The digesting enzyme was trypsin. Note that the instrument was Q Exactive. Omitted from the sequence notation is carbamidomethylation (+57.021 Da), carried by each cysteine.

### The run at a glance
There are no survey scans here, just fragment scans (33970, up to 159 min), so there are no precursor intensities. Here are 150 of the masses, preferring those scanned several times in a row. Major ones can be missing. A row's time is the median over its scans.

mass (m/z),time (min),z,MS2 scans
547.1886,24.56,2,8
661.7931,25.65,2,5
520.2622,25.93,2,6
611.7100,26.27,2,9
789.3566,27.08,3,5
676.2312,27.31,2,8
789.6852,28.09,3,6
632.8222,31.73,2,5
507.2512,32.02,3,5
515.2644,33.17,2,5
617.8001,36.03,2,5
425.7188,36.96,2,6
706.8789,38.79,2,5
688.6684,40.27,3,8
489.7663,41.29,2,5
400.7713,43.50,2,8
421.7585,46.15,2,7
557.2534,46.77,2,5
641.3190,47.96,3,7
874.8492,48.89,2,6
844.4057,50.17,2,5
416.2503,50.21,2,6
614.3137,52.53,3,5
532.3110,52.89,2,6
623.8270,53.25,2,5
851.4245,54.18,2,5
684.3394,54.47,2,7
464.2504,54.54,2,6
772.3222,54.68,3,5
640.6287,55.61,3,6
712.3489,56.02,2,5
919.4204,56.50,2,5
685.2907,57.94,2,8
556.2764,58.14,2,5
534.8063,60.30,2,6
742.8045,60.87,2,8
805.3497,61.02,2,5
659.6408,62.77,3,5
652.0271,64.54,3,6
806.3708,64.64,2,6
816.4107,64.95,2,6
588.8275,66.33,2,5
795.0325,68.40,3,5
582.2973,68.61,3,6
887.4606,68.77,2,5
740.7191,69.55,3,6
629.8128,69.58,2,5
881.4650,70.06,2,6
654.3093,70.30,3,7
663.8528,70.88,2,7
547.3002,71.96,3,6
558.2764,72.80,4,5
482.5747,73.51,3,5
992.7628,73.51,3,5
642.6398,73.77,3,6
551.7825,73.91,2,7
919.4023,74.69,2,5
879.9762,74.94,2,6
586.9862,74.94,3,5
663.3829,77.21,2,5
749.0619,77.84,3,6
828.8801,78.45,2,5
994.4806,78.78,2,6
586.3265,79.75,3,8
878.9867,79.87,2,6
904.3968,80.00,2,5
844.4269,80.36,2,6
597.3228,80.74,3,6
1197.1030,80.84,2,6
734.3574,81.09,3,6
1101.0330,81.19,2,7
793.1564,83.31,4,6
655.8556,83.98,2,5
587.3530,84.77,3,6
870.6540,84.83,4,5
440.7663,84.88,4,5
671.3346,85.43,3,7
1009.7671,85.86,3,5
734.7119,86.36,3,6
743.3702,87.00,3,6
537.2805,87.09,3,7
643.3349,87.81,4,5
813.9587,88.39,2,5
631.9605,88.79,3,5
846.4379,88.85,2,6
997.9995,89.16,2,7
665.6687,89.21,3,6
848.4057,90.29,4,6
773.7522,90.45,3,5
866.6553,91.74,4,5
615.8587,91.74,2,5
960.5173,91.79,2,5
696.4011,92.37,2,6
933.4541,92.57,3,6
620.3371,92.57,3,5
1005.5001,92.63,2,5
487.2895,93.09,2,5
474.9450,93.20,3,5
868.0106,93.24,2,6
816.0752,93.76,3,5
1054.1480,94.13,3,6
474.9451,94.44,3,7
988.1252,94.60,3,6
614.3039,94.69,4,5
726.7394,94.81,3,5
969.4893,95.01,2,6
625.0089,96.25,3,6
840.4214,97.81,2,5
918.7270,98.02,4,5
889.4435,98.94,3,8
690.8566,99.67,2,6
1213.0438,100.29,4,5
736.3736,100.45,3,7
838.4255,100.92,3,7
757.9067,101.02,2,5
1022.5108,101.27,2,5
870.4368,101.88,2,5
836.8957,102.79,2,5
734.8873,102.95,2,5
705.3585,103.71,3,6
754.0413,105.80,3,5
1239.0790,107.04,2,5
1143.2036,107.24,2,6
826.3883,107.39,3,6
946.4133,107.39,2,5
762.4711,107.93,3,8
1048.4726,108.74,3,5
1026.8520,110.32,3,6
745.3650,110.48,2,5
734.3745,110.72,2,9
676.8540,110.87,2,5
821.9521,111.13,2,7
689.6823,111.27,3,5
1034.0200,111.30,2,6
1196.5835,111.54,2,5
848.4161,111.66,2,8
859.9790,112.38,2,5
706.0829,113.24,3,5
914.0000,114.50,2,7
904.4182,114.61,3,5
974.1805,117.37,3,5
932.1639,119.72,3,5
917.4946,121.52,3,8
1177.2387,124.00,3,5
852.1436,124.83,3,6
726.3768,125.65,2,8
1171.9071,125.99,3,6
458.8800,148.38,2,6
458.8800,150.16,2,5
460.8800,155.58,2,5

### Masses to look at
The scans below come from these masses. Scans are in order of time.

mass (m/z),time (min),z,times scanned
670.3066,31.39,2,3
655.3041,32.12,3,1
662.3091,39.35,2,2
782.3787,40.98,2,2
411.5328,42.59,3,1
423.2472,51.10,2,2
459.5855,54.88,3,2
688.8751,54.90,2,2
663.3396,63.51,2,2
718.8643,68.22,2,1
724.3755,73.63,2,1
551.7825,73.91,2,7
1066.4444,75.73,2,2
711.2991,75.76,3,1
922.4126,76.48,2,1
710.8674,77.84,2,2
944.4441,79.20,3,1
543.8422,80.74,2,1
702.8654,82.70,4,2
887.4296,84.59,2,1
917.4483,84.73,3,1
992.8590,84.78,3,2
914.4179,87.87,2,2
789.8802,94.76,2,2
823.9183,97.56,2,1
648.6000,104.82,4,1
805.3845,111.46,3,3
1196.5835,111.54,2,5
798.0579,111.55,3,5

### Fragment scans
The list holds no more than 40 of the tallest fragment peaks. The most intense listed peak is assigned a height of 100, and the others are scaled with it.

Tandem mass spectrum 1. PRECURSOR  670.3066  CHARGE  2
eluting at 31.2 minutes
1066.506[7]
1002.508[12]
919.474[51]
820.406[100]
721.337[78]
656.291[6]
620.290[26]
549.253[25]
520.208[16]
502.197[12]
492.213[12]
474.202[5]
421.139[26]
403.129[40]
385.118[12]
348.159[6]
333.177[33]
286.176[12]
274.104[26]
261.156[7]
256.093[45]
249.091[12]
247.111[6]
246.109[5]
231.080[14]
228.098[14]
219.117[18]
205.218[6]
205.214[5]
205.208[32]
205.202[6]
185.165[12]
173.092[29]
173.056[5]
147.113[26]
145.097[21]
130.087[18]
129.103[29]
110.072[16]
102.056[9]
Ion assignments:
- Imm-E, 102.06
- y1-H2O, 129.10
- y1-NH3, 130.09
- TA-CO internal, 145.10
- y1, 147.11
- b2, 173.06
- TA internal, 173.09
- M[+15.9949]V-CO internal, 219.12
- TM[+15.9949]-H2O internal, 231.08
- a3, 246.11
- M[+15.9949]V internal, 247.11
- TM[+15.9949] internal, 249.09
- b3-H2O, 256.09
- b3, 274.10
- y3, 333.18
- TM[+15.9949]V internal, 348.16
- b4-H2O, 403.13
- b4, 421.14
- a5, 492.21
- b5-H2O, 502.20
- b5, 520.21
- y5, 549.25
- y6, 620.29
- y7, 721.34
- y8, 820.41
- y9, 919.47
- y10-CH4SO, 1002.51
- y10, 1066.51
Best candidate: DGTM[+15.9949]VVTASEGEK
ID confidence: 99%
Lower-ranked matches: none close

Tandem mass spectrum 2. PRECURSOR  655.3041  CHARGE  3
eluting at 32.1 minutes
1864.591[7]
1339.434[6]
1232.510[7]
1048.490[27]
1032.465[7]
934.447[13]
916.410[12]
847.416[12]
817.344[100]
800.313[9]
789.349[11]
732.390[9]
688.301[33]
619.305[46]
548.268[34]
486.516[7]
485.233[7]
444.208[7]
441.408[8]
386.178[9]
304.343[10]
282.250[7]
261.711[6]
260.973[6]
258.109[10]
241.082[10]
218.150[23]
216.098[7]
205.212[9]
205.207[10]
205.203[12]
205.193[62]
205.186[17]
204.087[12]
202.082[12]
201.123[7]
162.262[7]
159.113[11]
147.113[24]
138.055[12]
Ion assignments:
- y1, 147.11
- y2-NH3, 201.12
- NS internal, 202.08
- SQ internal, 216.10
- y2, 218.15
- QE internal, 258.11
- b3, 386.18
- y4-NH3, 444.21
- y5, 548.27
- y6, 619.31
- b6, 688.30
- y7, 732.39
- a7, 789.35
- b7-NH3, 800.31
- b7, 817.34
- y8, 847.42
- b8, 916.41
- y9, 934.45
- y10, 1048.49
- b11, 1232.51
Best candidate: NRDSSQEVNSDLASQDAK
ID confidence: 99%
Lower-ranked matches: none close

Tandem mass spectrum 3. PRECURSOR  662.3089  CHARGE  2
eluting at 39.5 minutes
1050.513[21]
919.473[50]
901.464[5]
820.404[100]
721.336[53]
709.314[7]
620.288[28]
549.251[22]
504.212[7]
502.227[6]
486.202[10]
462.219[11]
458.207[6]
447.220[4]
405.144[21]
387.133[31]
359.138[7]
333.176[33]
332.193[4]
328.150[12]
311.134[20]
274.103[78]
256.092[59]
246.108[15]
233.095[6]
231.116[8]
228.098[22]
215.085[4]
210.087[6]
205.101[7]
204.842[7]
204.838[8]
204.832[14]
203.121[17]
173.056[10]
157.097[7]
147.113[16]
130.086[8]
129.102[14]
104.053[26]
Relative to scan 1, this peptide measures about 16.00 Da lighter. Recurring here: scan 1's b3, y1, y3, y5, y6, y7, y8 and y9. Moved by the same mass: that scan's b4 to 405.14, b5 to 504.21, y10 to 1050.51.
Ion assignments:
- Imm-M, 104.05
- y1-H2O, 129.10
- y1-NH3, 130.09
- y1, 147.11
- b2, 173.06
- MV-CO internal, 203.12
- TM-CO internal, 205.10
- TM-H2O internal, 215.09
- MV internal, 231.12
- TM internal, 233.10
- a3, 246.11
- b3-H2O, 256.09
- b3, 274.10
- y3, 333.18
- b4-H2O, 387.13
- b4, 405.14
- y4, 462.22
- b5-H2O, 486.20
- b5, 504.21
- y5, 549.25
- y6, 620.29
- y7, 721.34
- y8, 820.40
- y9-H2O, 901.46
- y9, 919.47
- y10, 1050.51
Best candidate: DGTMVVTASEGEK
ID confidence: 99%
Lower-ranked matches: none close

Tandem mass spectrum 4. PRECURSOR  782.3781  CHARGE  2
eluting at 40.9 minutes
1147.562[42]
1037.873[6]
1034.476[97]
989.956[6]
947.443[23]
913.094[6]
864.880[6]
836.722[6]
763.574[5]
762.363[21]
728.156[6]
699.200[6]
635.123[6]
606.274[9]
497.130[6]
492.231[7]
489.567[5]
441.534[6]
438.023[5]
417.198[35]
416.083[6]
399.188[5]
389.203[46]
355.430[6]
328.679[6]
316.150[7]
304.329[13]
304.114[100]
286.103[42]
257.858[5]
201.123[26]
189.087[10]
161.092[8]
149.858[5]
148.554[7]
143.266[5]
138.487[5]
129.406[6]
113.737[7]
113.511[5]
Ion assignments:
- a2, 161.09
- b2, 189.09
- IS internal, 201.12
- b3-H2O, 286.10
- b3, 304.11
- SDI internal, 316.15
- a4, 389.20
- b4-H2O, 399.19
- b4, 417.20
- y4, 492.23
- y5, 606.27
- y7, 762.36
- y9, 947.44
- y10, 1034.48
- y11, 1147.56
Best candidate: TSDIISGQGVNSEEK
ID confidence: 99%
Lower-ranked matches: none close

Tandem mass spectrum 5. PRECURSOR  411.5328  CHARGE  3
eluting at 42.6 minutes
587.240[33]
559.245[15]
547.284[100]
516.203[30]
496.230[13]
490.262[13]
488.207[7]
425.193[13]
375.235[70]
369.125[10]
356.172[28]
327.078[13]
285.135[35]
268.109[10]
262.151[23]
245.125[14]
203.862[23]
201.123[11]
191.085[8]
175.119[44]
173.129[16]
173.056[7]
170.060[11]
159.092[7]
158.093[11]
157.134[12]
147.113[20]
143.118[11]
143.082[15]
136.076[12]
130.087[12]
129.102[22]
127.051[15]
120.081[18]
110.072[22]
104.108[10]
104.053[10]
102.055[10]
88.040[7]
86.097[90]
Ion assignments:
- Imm-L/I, 86.10
- Imm-D, 88.04
- Imm-H, 110.07
- Imm-F, 120.08
- y1-NH3, 158.09
- GD internal, 173.06
- LS-CO internal, 173.13
- y1, 175.12
- LS internal, 201.12
- y2-NH3, 245.13
- y2, 262.15
- b2, 285.14
- b3, 356.17
- y3, 375.24
- a4, 488.21
- y4, 490.26
- b4, 516.20
- y5, 547.28
- a5, 559.25
- b5, 587.24
Best candidate: FHACAVGDLSR
ID confidence: 99%
Lower-ranked matches: none close

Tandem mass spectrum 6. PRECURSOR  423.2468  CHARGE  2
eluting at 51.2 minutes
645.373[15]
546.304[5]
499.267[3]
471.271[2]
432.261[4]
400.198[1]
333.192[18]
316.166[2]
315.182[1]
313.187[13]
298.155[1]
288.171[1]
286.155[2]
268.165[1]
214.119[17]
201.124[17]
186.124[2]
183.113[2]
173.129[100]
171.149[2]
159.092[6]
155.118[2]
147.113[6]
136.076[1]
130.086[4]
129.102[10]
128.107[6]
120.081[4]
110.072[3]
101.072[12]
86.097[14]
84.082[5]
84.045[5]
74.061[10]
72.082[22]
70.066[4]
Ion assignments:
- Imm-V, 72.08
- a1, 74.06
- Imm-K-NH3, 84.08
- y1-H2O, 129.10
- y1-NH3, 130.09
- y1, 147.11
- Imm-W, 159.09
- a2, 173.13
- b2-H2O, 183.11
- VN-CO internal, 186.12
- b2, 201.12
- VN internal, 214.12
- VW internal, 286.16
- VVN internal, 313.19
- y2-H2O, 315.18
- y2-NH3, 316.17
- y2, 333.19
- NVW internal, 400.20
- y3, 432.26
- VNVW internal, 499.27
- y4, 546.30
- y5, 645.37
Best candidate: TVVNVWK
ID confidence: 95%
Lower-ranked matches: none close

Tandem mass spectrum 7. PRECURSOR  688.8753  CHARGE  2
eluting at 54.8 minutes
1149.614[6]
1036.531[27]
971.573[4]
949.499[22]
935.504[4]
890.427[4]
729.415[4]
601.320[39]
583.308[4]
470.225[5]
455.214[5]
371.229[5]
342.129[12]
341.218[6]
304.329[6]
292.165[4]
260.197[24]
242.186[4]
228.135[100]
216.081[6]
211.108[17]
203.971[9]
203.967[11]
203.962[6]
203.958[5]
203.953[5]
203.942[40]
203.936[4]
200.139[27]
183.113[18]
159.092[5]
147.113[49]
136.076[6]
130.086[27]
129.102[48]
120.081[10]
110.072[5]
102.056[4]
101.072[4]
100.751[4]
Ion assignments:
- Imm-E, 102.06
- y1-H2O, 129.10
- y1-NH3, 130.09
- Imm-Y, 136.08
- y1, 147.11
- a2, 200.14
- b2-NH3, 211.11
- b2, 228.14
- y2-H2O, 242.19
- y2, 260.20
- YK internal, 292.17
- b3, 341.22
- PDE internal, 342.13
- y3-H2O, 371.23
- PDEI internal, 455.21
- KPDE internal, 470.23
- y5-H2O, 583.31
- y5, 601.32
- y6, 729.42
- y8, 949.50
- y9, 1036.53
- y10, 1149.61
Best candidate: LNLSGYKPDEIK
ID confidence: 99%
Lower-ranked matches: none close

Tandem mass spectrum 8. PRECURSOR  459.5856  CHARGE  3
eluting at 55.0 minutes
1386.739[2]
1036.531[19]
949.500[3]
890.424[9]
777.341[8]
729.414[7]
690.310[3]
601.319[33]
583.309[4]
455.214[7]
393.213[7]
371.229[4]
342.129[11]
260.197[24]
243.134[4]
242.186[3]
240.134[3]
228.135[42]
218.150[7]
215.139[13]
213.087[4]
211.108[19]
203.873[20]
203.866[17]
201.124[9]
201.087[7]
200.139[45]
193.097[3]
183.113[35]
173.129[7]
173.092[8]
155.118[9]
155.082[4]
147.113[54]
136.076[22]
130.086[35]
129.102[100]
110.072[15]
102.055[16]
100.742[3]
The same neutral mass as scan 7, at another charge and at about the same time. Recurring here: scan 7's b2, y1, y2, y5, y6, y8 and y9.
Ion assignments:
- Imm-E, 102.06
- y1-H2O, 129.10
- y1-NH3, 130.09
- Imm-Y, 136.08
- y1, 147.11
- LS-CO internal, 173.13
- LS-H2O internal, 183.11
- a2, 200.14
- LS internal, 201.12
- b2-NH3, 211.11
- PD internal, 213.09
- EI-CO internal, 215.14
- b2, 228.14
- y2-H2O, 242.19
- EI internal, 243.13
- y2, 260.20
- PDE internal, 342.13
- y3-H2O, 371.23
- PDEI internal, 455.21
- y5-H2O, 583.31
- y5, 601.32
- y6, 729.41
- y8, 949.50
- y9, 1036.53
Best candidate: LNLSGYKPDEIK
ID confidence: 99%
Lower-ranked matches: none close

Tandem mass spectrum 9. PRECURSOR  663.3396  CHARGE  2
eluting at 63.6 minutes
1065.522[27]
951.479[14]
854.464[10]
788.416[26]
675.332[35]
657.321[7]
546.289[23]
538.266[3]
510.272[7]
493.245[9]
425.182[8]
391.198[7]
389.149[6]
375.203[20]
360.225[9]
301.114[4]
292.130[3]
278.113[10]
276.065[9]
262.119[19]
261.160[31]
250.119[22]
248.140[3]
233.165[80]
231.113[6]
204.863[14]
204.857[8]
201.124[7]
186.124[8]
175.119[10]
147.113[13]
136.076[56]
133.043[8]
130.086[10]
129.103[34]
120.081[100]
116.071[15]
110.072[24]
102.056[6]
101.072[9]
Ion assignments: no ion series assigned
Best candidate: unidentified

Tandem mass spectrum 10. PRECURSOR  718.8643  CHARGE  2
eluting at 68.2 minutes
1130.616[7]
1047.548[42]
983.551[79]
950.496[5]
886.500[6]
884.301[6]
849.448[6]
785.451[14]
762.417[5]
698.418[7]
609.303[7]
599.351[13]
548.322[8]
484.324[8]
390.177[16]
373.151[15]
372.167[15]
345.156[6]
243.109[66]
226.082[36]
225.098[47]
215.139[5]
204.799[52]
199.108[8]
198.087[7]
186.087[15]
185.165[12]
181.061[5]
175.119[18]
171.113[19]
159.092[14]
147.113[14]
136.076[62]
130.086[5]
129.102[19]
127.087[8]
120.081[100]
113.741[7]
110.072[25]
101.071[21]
Ion assignments:
- a1, 101.07
- Imm-F, 120.08
- PT-CO internal, 171.11
- y1, 175.12
- PT internal, 199.11
- b2-H2O, 225.10
- b2-NH3, 226.08
- b2, 243.11
- b3-H2O, 372.17
- b3-NH3, 373.15
- b3, 390.18
- y4-CH4SO, 484.32
- y4, 548.32
- y5-CH4SO, 599.35
- y6-CH4SO, 698.42
- y6, 762.42
- y7-CH4SO, 785.45
- y7, 849.45
- y8-CH4SO, 886.50
- y8, 950.50
- y9-CH4SO, 983.55
- y9, 1047.55
- y10-CH4SO, 1130.62
Best candidate: QNFPTSVDLIM[+15.9949]R
ID confidence: 99%
Lower-ranked matches: none close

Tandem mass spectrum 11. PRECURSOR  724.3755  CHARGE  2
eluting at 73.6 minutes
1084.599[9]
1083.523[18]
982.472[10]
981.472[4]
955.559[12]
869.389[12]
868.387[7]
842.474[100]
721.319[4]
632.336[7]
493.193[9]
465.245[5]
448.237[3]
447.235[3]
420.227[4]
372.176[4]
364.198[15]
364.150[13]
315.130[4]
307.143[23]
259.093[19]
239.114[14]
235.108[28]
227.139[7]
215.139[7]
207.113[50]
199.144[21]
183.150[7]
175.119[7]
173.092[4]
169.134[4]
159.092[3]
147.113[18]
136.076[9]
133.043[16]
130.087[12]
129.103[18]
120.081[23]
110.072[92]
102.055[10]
Ion assignments:
- Imm-E, 102.06
- Imm-F, 120.08
- y1, 175.12
- a2, 207.11
- b2, 235.11
- EE internal, 259.09
- b3, 364.15
- EEL internal, 372.18
- b4, 493.19
- y5, 632.34
- y7, 842.47
- y8, 955.56
- y9, 1084.60
Best candidate: SFEELPLSEQLR
ID confidence: 99%
Lower-ranked matches: none close

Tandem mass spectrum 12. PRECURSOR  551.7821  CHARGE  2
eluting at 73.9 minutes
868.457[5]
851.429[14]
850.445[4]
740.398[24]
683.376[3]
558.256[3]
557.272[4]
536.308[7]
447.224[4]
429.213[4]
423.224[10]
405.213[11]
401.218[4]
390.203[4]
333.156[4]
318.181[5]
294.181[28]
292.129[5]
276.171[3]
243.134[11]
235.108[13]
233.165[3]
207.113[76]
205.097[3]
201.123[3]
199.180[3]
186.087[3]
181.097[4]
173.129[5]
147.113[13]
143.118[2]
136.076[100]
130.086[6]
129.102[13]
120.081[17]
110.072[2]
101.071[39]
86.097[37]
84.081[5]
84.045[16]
Ion assignments:
- Imm-E-H2O, 84.05
- Imm-K-NH3, 84.08
- Imm-L/I, 86.10
- Imm-Q, 101.07
- Imm-F, 120.08
- y1-H2O, 129.10
- y1-NH3, 130.09
- Imm-Y, 136.08
- y1, 147.11
- QG internal, 186.09
- GF internal, 205.10
- a2, 207.11
- b2, 235.11
- LE internal, 243.13
- y2-H2O, 276.17
- YQ internal, 292.13
- y2, 294.18
- GFL internal, 318.18
- QGF internal, 333.16
- FLE internal, 390.20
- y3-H2O, 405.21
- y3, 423.22
- GFLE internal, 447.22
- y4, 536.31
- y5, 683.38
- y6, 740.40
- y7-H2O, 850.45
- y7-NH3, 851.43
- y7, 868.46
Best candidate: AYQGFLEFK
ID confidence: 99%
Lower-ranked matches: none close

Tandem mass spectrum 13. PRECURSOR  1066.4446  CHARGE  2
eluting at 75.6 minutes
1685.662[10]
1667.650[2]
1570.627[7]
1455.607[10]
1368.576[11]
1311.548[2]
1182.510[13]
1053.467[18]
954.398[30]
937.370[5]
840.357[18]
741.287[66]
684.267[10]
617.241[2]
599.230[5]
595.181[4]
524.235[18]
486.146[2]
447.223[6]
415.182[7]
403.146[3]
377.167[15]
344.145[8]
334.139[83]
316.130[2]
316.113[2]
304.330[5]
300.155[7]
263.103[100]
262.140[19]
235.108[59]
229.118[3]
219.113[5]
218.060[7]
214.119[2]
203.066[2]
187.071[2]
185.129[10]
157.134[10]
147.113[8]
Ion assignments:
- y1, 147.11
- AL-CO internal, 157.13
- AL internal, 185.13
- GE internal, 187.07
- DS internal, 203.07
- VN internal, 214.12
- GC internal, 218.06
- FA internal, 219.11
- LD internal, 229.12
- a2, 235.11
- y2, 262.14
- b2, 263.10
- ALD internal, 300.16
- GEE internal, 316.11
- b3-H2O, 316.13
- b3, 334.14
- LDD internal, 344.15
- y3, 377.17
- SGEE internal, 403.15
- ALDD internal, 415.18
- b4, 447.22
- y4, 524.24
- y5, 684.27
- y6, 741.29
- y7, 840.36
- y8-NH3, 937.37
- y8, 954.40
- y9, 1053.47
- y10, 1182.51
- y11, 1311.55
- y12, 1368.58
- y13, 1455.61
- y14, 1570.63
- y15-H2O, 1667.65
- y15, 1685.66
Best candidate: DFALDDSGEEVNVGCFDDK
ID confidence: 99%
Lower-ranked matches: none close

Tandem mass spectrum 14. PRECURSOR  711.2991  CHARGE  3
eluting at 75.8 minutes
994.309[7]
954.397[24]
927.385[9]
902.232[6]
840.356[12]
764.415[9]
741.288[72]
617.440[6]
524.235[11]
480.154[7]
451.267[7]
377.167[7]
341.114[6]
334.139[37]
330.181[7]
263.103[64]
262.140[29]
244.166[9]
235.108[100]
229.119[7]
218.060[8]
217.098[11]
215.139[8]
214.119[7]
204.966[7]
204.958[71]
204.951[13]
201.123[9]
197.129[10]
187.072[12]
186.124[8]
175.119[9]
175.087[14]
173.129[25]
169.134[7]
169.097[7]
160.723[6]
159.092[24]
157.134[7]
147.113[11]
Same neutral mass as scan 13, in a different charge state and at about the same time. The peaks in common include scan 13's b3, y1, y2, y3, y4, y6, y7 and y8.
Ion assignments:
- y1, 147.11
- VN-CO internal, 186.12
- GE internal, 187.07
- LD-CO internal, 201.12
- VN internal, 214.12
- GC internal, 218.06
- LD internal, 229.12
- a2, 235.11
- y2, 262.14
- b2, 263.10
- b3, 334.14
- y3, 377.17
- GCFD internal, 480.15
- y4, 524.24
- y6, 741.29
- y7, 840.36
- y8, 954.40
Best candidate: DFALDDSGEEVNVGCFDDK
ID confidence: 99%
Lower-ranked matches: none close

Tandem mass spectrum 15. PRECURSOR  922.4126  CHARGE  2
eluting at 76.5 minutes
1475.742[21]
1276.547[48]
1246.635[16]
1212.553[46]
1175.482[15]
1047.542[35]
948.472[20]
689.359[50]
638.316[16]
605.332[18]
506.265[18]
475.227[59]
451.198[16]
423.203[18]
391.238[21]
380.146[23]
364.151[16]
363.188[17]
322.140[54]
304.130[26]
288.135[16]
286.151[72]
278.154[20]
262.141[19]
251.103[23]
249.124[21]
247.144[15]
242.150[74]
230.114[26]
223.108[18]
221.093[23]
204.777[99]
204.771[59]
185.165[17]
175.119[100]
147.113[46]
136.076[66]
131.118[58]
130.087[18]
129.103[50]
Ion assignments:
- y1-H2O, 129.10
- y1-NH3, 130.09
- Imm-Y, 136.08
- y1, 147.11
- b2, 221.09
- y2, 262.14
- b3-H2O, 304.13
- b3, 322.14
- y3, 363.19
- b4-H2O, 451.20
- y5, 638.32
- y10-CH4SO, 1212.55
- y10, 1276.55
Best candidate: YGTFVFETNM[+15.9949]FQTDK
ID confidence: 99%
Lower-ranked matches: none close

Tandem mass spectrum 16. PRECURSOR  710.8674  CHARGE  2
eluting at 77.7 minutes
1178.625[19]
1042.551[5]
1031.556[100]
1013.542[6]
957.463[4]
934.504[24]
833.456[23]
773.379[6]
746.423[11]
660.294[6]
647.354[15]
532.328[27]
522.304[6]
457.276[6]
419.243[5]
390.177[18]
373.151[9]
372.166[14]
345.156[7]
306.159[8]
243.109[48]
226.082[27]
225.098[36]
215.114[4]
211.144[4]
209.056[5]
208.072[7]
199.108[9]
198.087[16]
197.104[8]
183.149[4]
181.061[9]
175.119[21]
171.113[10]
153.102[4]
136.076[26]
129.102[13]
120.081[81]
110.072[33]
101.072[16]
Compared with scan 10, the neutral mass is about 15.99 Da lighter. Shared peaks include scan 10's b2, b3 and y1. Shifted by that mass: that scan's y4 to 532.33, y6 to 746.42, y7 to 833.46, y8 to 934.50, y9 to 1031.56.
Ion assignments:
- a1, 101.07
- Imm-F, 120.08
- PT-CO internal, 171.11
- y1, 175.12
- PT internal, 199.11
- a2, 215.11
- b2-H2O, 225.10
- b2-NH3, 226.08
- b2, 243.11
- y2, 306.16
- b3-H2O, 372.17
- b3-NH3, 373.15
- b3, 390.18
- y3, 419.24
- y4, 532.33
- y5, 647.35
- y6, 746.42
- y7, 833.46
- y8, 934.50
- y9-H2O, 1013.54
- y9, 1031.56
- y10, 1178.63
Best candidate: QNFPTSVDLIMR
ID confidence: 99%
Lower-ranked matches: none close

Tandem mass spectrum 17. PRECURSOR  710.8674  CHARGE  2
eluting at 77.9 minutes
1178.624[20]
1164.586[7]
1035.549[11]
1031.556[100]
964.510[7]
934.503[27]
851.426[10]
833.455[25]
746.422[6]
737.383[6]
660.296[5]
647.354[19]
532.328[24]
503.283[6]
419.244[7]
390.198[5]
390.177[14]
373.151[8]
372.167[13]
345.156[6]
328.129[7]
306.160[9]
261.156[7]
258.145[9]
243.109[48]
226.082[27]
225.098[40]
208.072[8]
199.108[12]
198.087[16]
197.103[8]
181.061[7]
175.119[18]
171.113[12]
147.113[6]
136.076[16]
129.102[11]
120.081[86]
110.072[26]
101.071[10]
Same precursor as scan 16 and at about the same time. Shared peaks include scan 16's y3, y4, y5, y6, y7, y8, y9 and y10.
Ion assignments:
- a1, 101.07
- Imm-F, 120.08
- PT-CO internal, 171.11
- y1, 175.12
- PT internal, 199.11
- b2-H2O, 225.10
- b2-NH3, 226.08
- b2, 243.11
- y2, 306.16
- b3-H2O, 372.17
- b3-NH3, 373.15
- b3, 390.18
- y3, 419.24
- y4, 532.33
- y5, 647.35
- y6, 746.42
- y7, 833.46
- y8, 934.50
- y9, 1031.56
- y10, 1178.62
Best candidate: QNFPTSVDLIMR
ID confidence: 99%
Lower-ranked matches: none close
Looks chimeric with: SGLEALNAYLENK [z=2] - y1 147.11, b3 258.15, y2 261.16, y3 390.20, y4 503.28, y6 737.38, y7 851.43, y8 964.51, y9 1035.55, y10 1164.59

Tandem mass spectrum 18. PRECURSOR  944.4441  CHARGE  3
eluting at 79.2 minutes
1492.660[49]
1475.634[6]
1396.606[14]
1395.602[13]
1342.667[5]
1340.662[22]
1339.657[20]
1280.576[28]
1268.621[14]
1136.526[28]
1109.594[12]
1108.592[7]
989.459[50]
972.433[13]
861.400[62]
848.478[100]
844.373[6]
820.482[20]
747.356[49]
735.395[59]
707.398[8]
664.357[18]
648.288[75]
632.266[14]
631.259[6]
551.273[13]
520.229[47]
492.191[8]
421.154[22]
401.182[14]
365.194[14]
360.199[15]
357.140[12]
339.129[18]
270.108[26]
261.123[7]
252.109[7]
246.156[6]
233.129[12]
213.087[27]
Ion assignments: no ion series assigned
Best candidate: no confident match

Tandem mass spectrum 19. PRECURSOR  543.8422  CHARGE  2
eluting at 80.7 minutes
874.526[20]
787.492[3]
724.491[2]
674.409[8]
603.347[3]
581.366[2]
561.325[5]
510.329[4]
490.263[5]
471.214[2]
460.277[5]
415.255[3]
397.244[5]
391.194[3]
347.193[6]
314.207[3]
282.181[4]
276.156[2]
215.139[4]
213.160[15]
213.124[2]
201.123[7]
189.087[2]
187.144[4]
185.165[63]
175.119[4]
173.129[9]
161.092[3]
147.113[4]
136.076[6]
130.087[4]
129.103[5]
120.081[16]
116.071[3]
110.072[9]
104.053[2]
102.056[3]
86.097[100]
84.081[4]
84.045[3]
Ion assignments:
- Imm-E-H2O, 84.05
- Imm-K-NH3, 84.08
- Imm-L/I, 86.10
- Imm-E, 102.06
- y1-H2O, 129.10
- y1-NH3, 130.09
- y1, 147.11
- IS-CO internal, 173.13
- a2, 185.17
- LT-CO internal, 187.14
- IS internal, 201.12
- b2, 213.16
- LT internal, 215.14
- y2, 276.16
- b3-H2O, 282.18
- ISI internal, 314.21
- y3, 347.19
- SILT internal, 415.26
- y4, 460.28
- y5, 561.33
- y6, 674.41
- y7, 787.49
- y8, 874.53
Best candidate: VISILTLAEK
ID confidence: 99%
Lower-ranked matches: none close

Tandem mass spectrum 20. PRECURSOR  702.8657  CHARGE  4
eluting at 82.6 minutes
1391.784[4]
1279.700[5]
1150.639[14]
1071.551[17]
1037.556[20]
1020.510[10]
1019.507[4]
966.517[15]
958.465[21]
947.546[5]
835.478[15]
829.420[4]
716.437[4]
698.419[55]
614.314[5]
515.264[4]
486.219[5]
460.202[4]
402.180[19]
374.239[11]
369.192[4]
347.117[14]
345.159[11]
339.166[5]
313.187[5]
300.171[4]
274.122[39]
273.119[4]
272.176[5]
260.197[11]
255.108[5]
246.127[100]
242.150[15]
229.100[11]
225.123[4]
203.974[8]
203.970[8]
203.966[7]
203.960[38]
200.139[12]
Ion assignments:
- AK internal, 200.14
- IQ internal, 242.15
- a2, 246.13
- y2, 260.20
- LW-CO internal, 272.18
- b2, 274.12
- LW internal, 300.17
- QLA internal, 313.19
- b3, 345.16
- WC internal, 347.12
- y3, 374.24
- CIQ internal, 402.18
- LWC internal, 460.20
- PTGTE internal, 486.22
- CIQL internal, 515.26
- y6, 698.42
- b8, 829.42
- y7, 835.48
- b9, 958.47
- y8, 966.52
- y9, 1037.56
- b10, 1071.55
- y10, 1150.64
- y12, 1391.78
Best candidate: CIAKPTGTELWCIQLAMHPQVNLK
ID confidence: 99%
Lower-ranked matches: none close

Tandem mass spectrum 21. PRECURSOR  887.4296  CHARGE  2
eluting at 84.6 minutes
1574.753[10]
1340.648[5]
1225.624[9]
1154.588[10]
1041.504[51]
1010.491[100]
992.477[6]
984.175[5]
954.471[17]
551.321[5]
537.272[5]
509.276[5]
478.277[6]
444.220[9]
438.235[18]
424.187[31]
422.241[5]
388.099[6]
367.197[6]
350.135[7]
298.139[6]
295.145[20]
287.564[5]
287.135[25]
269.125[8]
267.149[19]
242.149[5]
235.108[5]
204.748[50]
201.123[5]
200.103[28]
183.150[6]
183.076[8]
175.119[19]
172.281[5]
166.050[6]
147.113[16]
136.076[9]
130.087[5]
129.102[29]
Ion assignments:
- y1-H2O, 129.10
- y1-NH3, 130.09
- Imm-Y, 136.08
- y1, 147.11
- b2-NH3, 183.08
- b2, 200.10
- IAG internal, 242.15
- b3-H2O, 269.13
- b3, 287.14
- SFD internal, 350.14
- y3, 367.20
- y4, 438.24
- y5, 551.32
- y9, 954.47
- y10, 1041.50
- y11, 1154.59
- y12, 1225.62
- y13, 1340.65
- y15, 1574.75
Best candidate: AQSFDALSSMANIAGYK
ID confidence: 99%
Lower-ranked matches: none close

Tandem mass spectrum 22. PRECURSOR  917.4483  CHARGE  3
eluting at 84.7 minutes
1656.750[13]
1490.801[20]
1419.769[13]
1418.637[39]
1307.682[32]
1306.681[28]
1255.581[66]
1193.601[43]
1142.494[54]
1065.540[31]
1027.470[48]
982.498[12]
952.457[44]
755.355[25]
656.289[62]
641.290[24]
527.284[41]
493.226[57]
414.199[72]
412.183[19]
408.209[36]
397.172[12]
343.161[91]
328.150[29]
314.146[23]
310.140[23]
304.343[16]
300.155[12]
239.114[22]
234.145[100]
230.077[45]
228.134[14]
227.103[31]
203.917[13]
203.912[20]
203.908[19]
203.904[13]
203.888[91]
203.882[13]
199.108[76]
Ion assignments:
- b2, 199.11
- PE internal, 227.10
- IN internal, 228.13
- y2, 234.15
- TH internal, 239.11
- a3, 300.16
- b3-H2O, 310.14
- GQQ internal, 314.15
- b3, 328.15
- PEGQ internal, 412.18
- y5, 493.23
- b6, 641.29
- y6, 656.29
- y7, 755.36
- y10, 1027.47
- y11, 1142.49
- y12, 1255.58
- y13, 1418.64
- y15, 1656.75
Best candidate: TPEGQQINIITHYLDGSQVYGSDSK
ID confidence: 99%
Lower-ranked matches: none close

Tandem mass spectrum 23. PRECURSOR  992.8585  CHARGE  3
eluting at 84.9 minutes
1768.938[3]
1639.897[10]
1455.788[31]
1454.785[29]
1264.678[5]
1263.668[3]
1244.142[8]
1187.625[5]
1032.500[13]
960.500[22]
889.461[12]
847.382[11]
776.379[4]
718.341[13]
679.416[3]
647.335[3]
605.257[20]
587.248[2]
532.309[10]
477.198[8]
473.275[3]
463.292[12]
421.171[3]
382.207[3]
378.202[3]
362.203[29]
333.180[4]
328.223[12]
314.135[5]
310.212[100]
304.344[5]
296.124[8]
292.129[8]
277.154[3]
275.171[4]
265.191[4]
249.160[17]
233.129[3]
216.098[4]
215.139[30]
Ion assignments:
- b2, 215.14
- SQ internal, 216.10
- LY-CO internal, 249.16
- y2, 275.17
- LY internal, 277.15
- YQ internal, 292.13
- PSE-H2O internal, 296.12
- b3-H2O, 310.21
- PSE internal, 314.14
- b3, 328.22
- y3, 362.20
- TLY internal, 378.20
- PAVN internal, 382.21
- EYQ internal, 421.17
- b4-H2O, 473.28
- YPSE internal, 477.20
- y5, 532.31
- PSEYQ internal, 605.26
- y6, 647.34
- PSEYQI internal, 718.34
- y7, 776.38
- y8, 889.46
- y9, 960.50
- y11, 1187.63
- y14, 1454.79
- y14 M+1, 1455.79
- y16, 1639.90
- y17, 1768.94
Best candidate: LTLYPSEYQIEGKPAVNIALEDAVSQK
ID confidence: 99%
Lower-ranked matches: none close

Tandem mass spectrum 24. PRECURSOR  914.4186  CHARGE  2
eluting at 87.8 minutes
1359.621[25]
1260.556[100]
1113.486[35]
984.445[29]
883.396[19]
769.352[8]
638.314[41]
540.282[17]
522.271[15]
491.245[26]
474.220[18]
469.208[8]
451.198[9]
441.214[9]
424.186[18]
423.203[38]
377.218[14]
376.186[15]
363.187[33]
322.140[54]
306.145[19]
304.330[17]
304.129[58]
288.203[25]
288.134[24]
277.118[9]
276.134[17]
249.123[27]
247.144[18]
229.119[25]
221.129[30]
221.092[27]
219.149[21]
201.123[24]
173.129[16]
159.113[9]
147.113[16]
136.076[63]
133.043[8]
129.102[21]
Against scan 15, the neutral mass is about 15.99 Da lighter. The peaks in common include that scan's b2, b3, y1, y3 and y5. Moved by the same mass: scan 15's y10 to 1260.56.
Ion assignments:
- y1-H2O, 129.10
- Imm-Y, 136.08
- y1, 147.11
- FV-CO internal, 219.15
- b2, 221.09
- TF-CO internal, 221.13
- FV internal, 247.14
- TF internal, 249.12
- FQ internal, 276.13
- FE internal, 277.12
- GTF-H2O internal, 288.13
- b3-H2O, 304.13
- GTF internal, 306.15
- b3, 322.14
- y3, 363.19
- VFE internal, 376.19
- a4, 441.21
- b4-H2O, 451.20
- b4, 469.21
- y4-NH3, 474.22
- y4, 491.25
- y5, 638.31
- y6, 769.35
- y7, 883.40
- y8, 984.45
- y9, 1113.49
- y10, 1260.56
- y11, 1359.62
Best candidate: YGTFVFETNMFQTDK
ID confidence: 99%
Lower-ranked matches: none close

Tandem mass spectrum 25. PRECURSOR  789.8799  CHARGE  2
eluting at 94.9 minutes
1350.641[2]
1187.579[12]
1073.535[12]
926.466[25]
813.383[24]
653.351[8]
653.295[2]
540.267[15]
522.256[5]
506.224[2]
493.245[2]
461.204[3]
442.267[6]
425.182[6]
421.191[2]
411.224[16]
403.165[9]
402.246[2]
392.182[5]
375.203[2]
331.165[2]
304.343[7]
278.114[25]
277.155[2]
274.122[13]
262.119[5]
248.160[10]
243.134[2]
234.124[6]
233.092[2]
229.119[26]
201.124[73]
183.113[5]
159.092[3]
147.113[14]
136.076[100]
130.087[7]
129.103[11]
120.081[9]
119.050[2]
Ion assignments:
- Imm-F, 120.08
- y1-H2O, 129.10
- y1-NH3, 130.09
- Imm-Y, 136.08
- y1, 147.11
- a2, 201.12
- b2, 229.12
- NF-CO internal, 234.12
- IE internal, 243.13
- y2, 248.16
- NF internal, 262.12
- LC internal, 274.12
- LY internal, 277.16
- YN internal, 278.11
- NFL internal, 375.20
- b3, 392.18
- CIE internal, 403.17
- y3, 411.22
- FLC internal, 421.19
- YNF internal, 425.18
- b4, 506.22
- y4-H2O, 522.26
- y4, 540.27
- b5, 653.30
- y5, 653.35
- y6, 813.38
- y7, 926.47
- y8, 1073.54
- y9, 1187.58
- y10, 1350.64
Best candidate: DLYNFLCIEYTK
ID confidence: 99%
Lower-ranked matches: none close

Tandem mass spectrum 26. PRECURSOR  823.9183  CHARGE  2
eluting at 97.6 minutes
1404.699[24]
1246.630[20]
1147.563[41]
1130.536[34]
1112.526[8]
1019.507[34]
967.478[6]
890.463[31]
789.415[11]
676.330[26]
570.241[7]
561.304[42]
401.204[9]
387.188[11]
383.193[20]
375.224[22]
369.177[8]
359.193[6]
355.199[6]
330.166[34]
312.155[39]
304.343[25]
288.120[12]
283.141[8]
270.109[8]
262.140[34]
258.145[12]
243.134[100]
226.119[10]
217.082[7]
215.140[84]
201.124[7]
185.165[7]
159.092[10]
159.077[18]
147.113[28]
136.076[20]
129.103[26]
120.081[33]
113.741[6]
Ion assignments:
- y1-H2O, 129.10
- y1, 147.11
- SA internal, 159.08
- Imm-W, 159.09
- a2, 215.14
- ES internal, 217.08
- b2, 243.13
- SAV internal, 258.15
- y2, 262.14
- ESA-H2O internal, 270.11
- ESA internal, 288.12
- b3-H2O, 312.16
- b3, 330.17
- y3, 375.22
- b4-H2O, 383.19
- ESAV internal, 387.19
- b4, 401.20
- y4, 561.30
- y5, 676.33
- y6, 789.42
- y7, 890.46
- y8, 1019.51
- y9-NH3, 1130.54
- y9, 1147.56
- y10, 1246.63
- y12, 1404.70
Best candidate: IESAVQETLDWLDK
ID confidence: 99%
Lower-ranked matches: none close

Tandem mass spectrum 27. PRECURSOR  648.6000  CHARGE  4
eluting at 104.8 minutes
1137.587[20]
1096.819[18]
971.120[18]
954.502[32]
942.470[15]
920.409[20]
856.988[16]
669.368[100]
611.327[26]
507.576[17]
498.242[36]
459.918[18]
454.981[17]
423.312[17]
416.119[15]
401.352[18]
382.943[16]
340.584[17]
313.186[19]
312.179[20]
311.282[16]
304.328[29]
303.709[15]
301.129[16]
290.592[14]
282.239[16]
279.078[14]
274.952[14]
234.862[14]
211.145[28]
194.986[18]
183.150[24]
Ion assignments:
- y2, 312.18
- AQI internal, 313.19
- y4, 498.24
- y5, 611.33
- b6, 669.37
- y8, 954.50
Best candidate: QREIAALEAQIYHLTELLGEHR picked at isotope +1
ID confidence: 60%
Lower-ranked matches: none close

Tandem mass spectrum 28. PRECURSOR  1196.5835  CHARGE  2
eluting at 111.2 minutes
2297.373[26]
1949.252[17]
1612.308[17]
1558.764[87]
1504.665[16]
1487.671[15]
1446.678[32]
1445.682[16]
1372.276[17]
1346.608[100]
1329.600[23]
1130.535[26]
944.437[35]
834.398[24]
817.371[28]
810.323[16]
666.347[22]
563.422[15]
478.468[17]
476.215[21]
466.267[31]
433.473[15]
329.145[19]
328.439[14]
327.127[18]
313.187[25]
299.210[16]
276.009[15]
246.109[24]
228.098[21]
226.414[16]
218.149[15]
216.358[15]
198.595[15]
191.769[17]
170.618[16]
Ion assignments:
- y2, 218.15
- b3-H2O, 228.10
- b3, 246.11
- DNV internal, 329.15
- y4, 466.27
- FDNV internal, 476.22
- y6, 666.35
- b8-NH3, 817.37
- b8, 834.40
- y8, 944.44
- y10, 1130.54
- y12, 1346.61
- y13, 1445.68
- y14, 1558.76
Best candidate: SGTIFDNVLVTDSVDYAETFAK
ID confidence: 90%
Lower-ranked matches: none close

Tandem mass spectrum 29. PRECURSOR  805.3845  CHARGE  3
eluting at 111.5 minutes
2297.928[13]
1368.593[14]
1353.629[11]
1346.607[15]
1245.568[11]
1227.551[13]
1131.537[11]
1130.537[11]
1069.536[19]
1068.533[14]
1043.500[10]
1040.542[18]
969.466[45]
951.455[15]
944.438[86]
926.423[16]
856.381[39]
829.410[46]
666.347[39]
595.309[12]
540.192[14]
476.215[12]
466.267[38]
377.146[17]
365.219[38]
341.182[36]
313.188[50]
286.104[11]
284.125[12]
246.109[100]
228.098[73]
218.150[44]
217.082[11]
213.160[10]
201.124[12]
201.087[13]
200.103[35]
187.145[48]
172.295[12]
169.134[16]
Compared with scan 28, the neutral mass is about 21.98 Da heavier. Shared peaks include that scan's b3, y2, y4, y6, y8, y10 and y12. Moved by the same mass: that scan's b8 to 856.38.
Ion assignments:
- AE internal, 201.09
- y2-NH3, 201.12
- VL internal, 213.16
- TD internal, 217.08
- y2, 218.15
- b3-H2O, 228.10
- b3, 246.11
- b4-H2O, 341.18
- y3, 365.22
- y4, 466.27
- y5, 595.31
- y6, 666.35
- y7, 829.41
- b8, 856.38
- y8-H2O, 926.42
- y8, 944.44
- b9-H2O, 951.46
- b9, 969.47
- a10, 1040.54
- y9, 1043.50
- b10, 1068.53
- y10, 1130.54
- y10 M+1, 1131.54
- y11-H2O, 1227.55
- y11, 1245.57
- y12, 1346.61
- b13-H2O, 1353.63
Best candidate: SGTIFDNVLVTDSVDYAETFAK with a sodium ion in place of a proton (+21.982 Da) (unlocalised)
ID confidence: 90%
Lower-ranked matches: none close

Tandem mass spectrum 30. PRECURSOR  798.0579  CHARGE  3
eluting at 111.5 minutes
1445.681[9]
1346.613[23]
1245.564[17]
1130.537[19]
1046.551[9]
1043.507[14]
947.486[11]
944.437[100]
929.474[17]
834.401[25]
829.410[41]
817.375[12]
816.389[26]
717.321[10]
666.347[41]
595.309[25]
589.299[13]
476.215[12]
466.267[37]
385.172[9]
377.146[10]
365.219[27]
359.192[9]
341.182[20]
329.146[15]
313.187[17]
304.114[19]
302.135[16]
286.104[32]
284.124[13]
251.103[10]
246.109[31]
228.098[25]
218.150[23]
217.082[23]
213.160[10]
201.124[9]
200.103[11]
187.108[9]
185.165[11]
Same neutral mass as scan 28, in a different charge state and at about the same time. Recurring here: scan 28's b8, y2, y4, y6, y8, y10, y12 and y13.
Ion assignments:
- VL-CO internal, 185.17
- SV internal, 187.11
- y2-NH3, 201.12
- VL internal, 213.16
- TD internal, 217.08
- y2, 218.15
- b3-H2O, 228.10
- b3, 246.11
- DSV-H2O internal, 284.12
- TDS-H2O internal, 286.10
- DSV internal, 302.14
- TDS internal, 304.11
- DNV internal, 329.15
- b4-H2O, 341.18
- b4, 359.19
- y3, 365.22
- FDN internal, 377.15
- y4, 466.27
- FDNV internal, 476.22
- y5, 595.31
- y6, 666.35
- b7-H2O, 717.32
- b8-H2O, 816.39
- b8-NH3, 817.38
- y7, 829.41
- b8, 834.40
- b9-H2O, 929.47
- y8, 944.44
- b9, 947.49
- y9, 1043.51
- b10, 1046.55
- y10, 1130.54
- y11, 1245.56
- y12, 1346.61
- y13, 1445.68
Best candidate: SGTIFDNVLVTDSVDYAETFAK
ID confidence: 99%
Lower-ranked matches: none close

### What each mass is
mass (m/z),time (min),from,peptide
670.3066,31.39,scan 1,DGTM[+15.9949]VVTASEGEK
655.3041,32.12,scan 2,NRDSSQEVNSDLASQDAK
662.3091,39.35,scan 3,DGTMVVTASEGEK
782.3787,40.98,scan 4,TSDIISGQGVNSEEK
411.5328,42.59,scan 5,FHACAVGDLSR
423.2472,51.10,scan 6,TVVNVWK
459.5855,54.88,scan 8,LNLSGYKPDEIK
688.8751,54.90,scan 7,LNLSGYKPDEIK
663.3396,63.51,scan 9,not assigned
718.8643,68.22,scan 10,QNFPTSVDLIM[+15.9949]R
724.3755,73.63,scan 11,SFEELPLSEQLR
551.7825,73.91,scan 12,AYQGFLEFK
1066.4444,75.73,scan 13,DFALDDSGEEVNVGCFDDK
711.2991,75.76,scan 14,DFALDDSGEEVNVGCFDDK
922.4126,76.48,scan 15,YGTFVFETNM[+15.9949]FQTDK
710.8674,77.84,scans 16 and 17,QNFPTSVDLIMR
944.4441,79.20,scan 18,not assigned
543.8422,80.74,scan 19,VISILTLAEK
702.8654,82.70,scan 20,CIAKPTGTELWCIQLAMHPQVNLK
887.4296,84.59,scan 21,AQSFDALSSMANIAGYK
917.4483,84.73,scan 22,TPEGQQINIITHYLDGSQVYGSDSK
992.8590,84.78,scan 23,LTLYPSEYQIEGKPAVNIALEDAVSQK
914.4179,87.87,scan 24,YGTFVFETNMFQTDK
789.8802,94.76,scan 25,DLYNFLCIEYTK
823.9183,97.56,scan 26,IESAVQETLDWLDK
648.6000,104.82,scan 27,QREIAALEAQIYHLTELLGEHR picked at isotope +1 (uncertain)
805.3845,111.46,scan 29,SGTIFDNVLVTDSVDYAETFAK with a sodium ion in place of a proton (+21.982 Da); the site is not settled
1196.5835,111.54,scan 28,SGTIFDNVLVTDSVDYAETFAK
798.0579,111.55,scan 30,SGTIFDNVLVTDSVDYAETFAK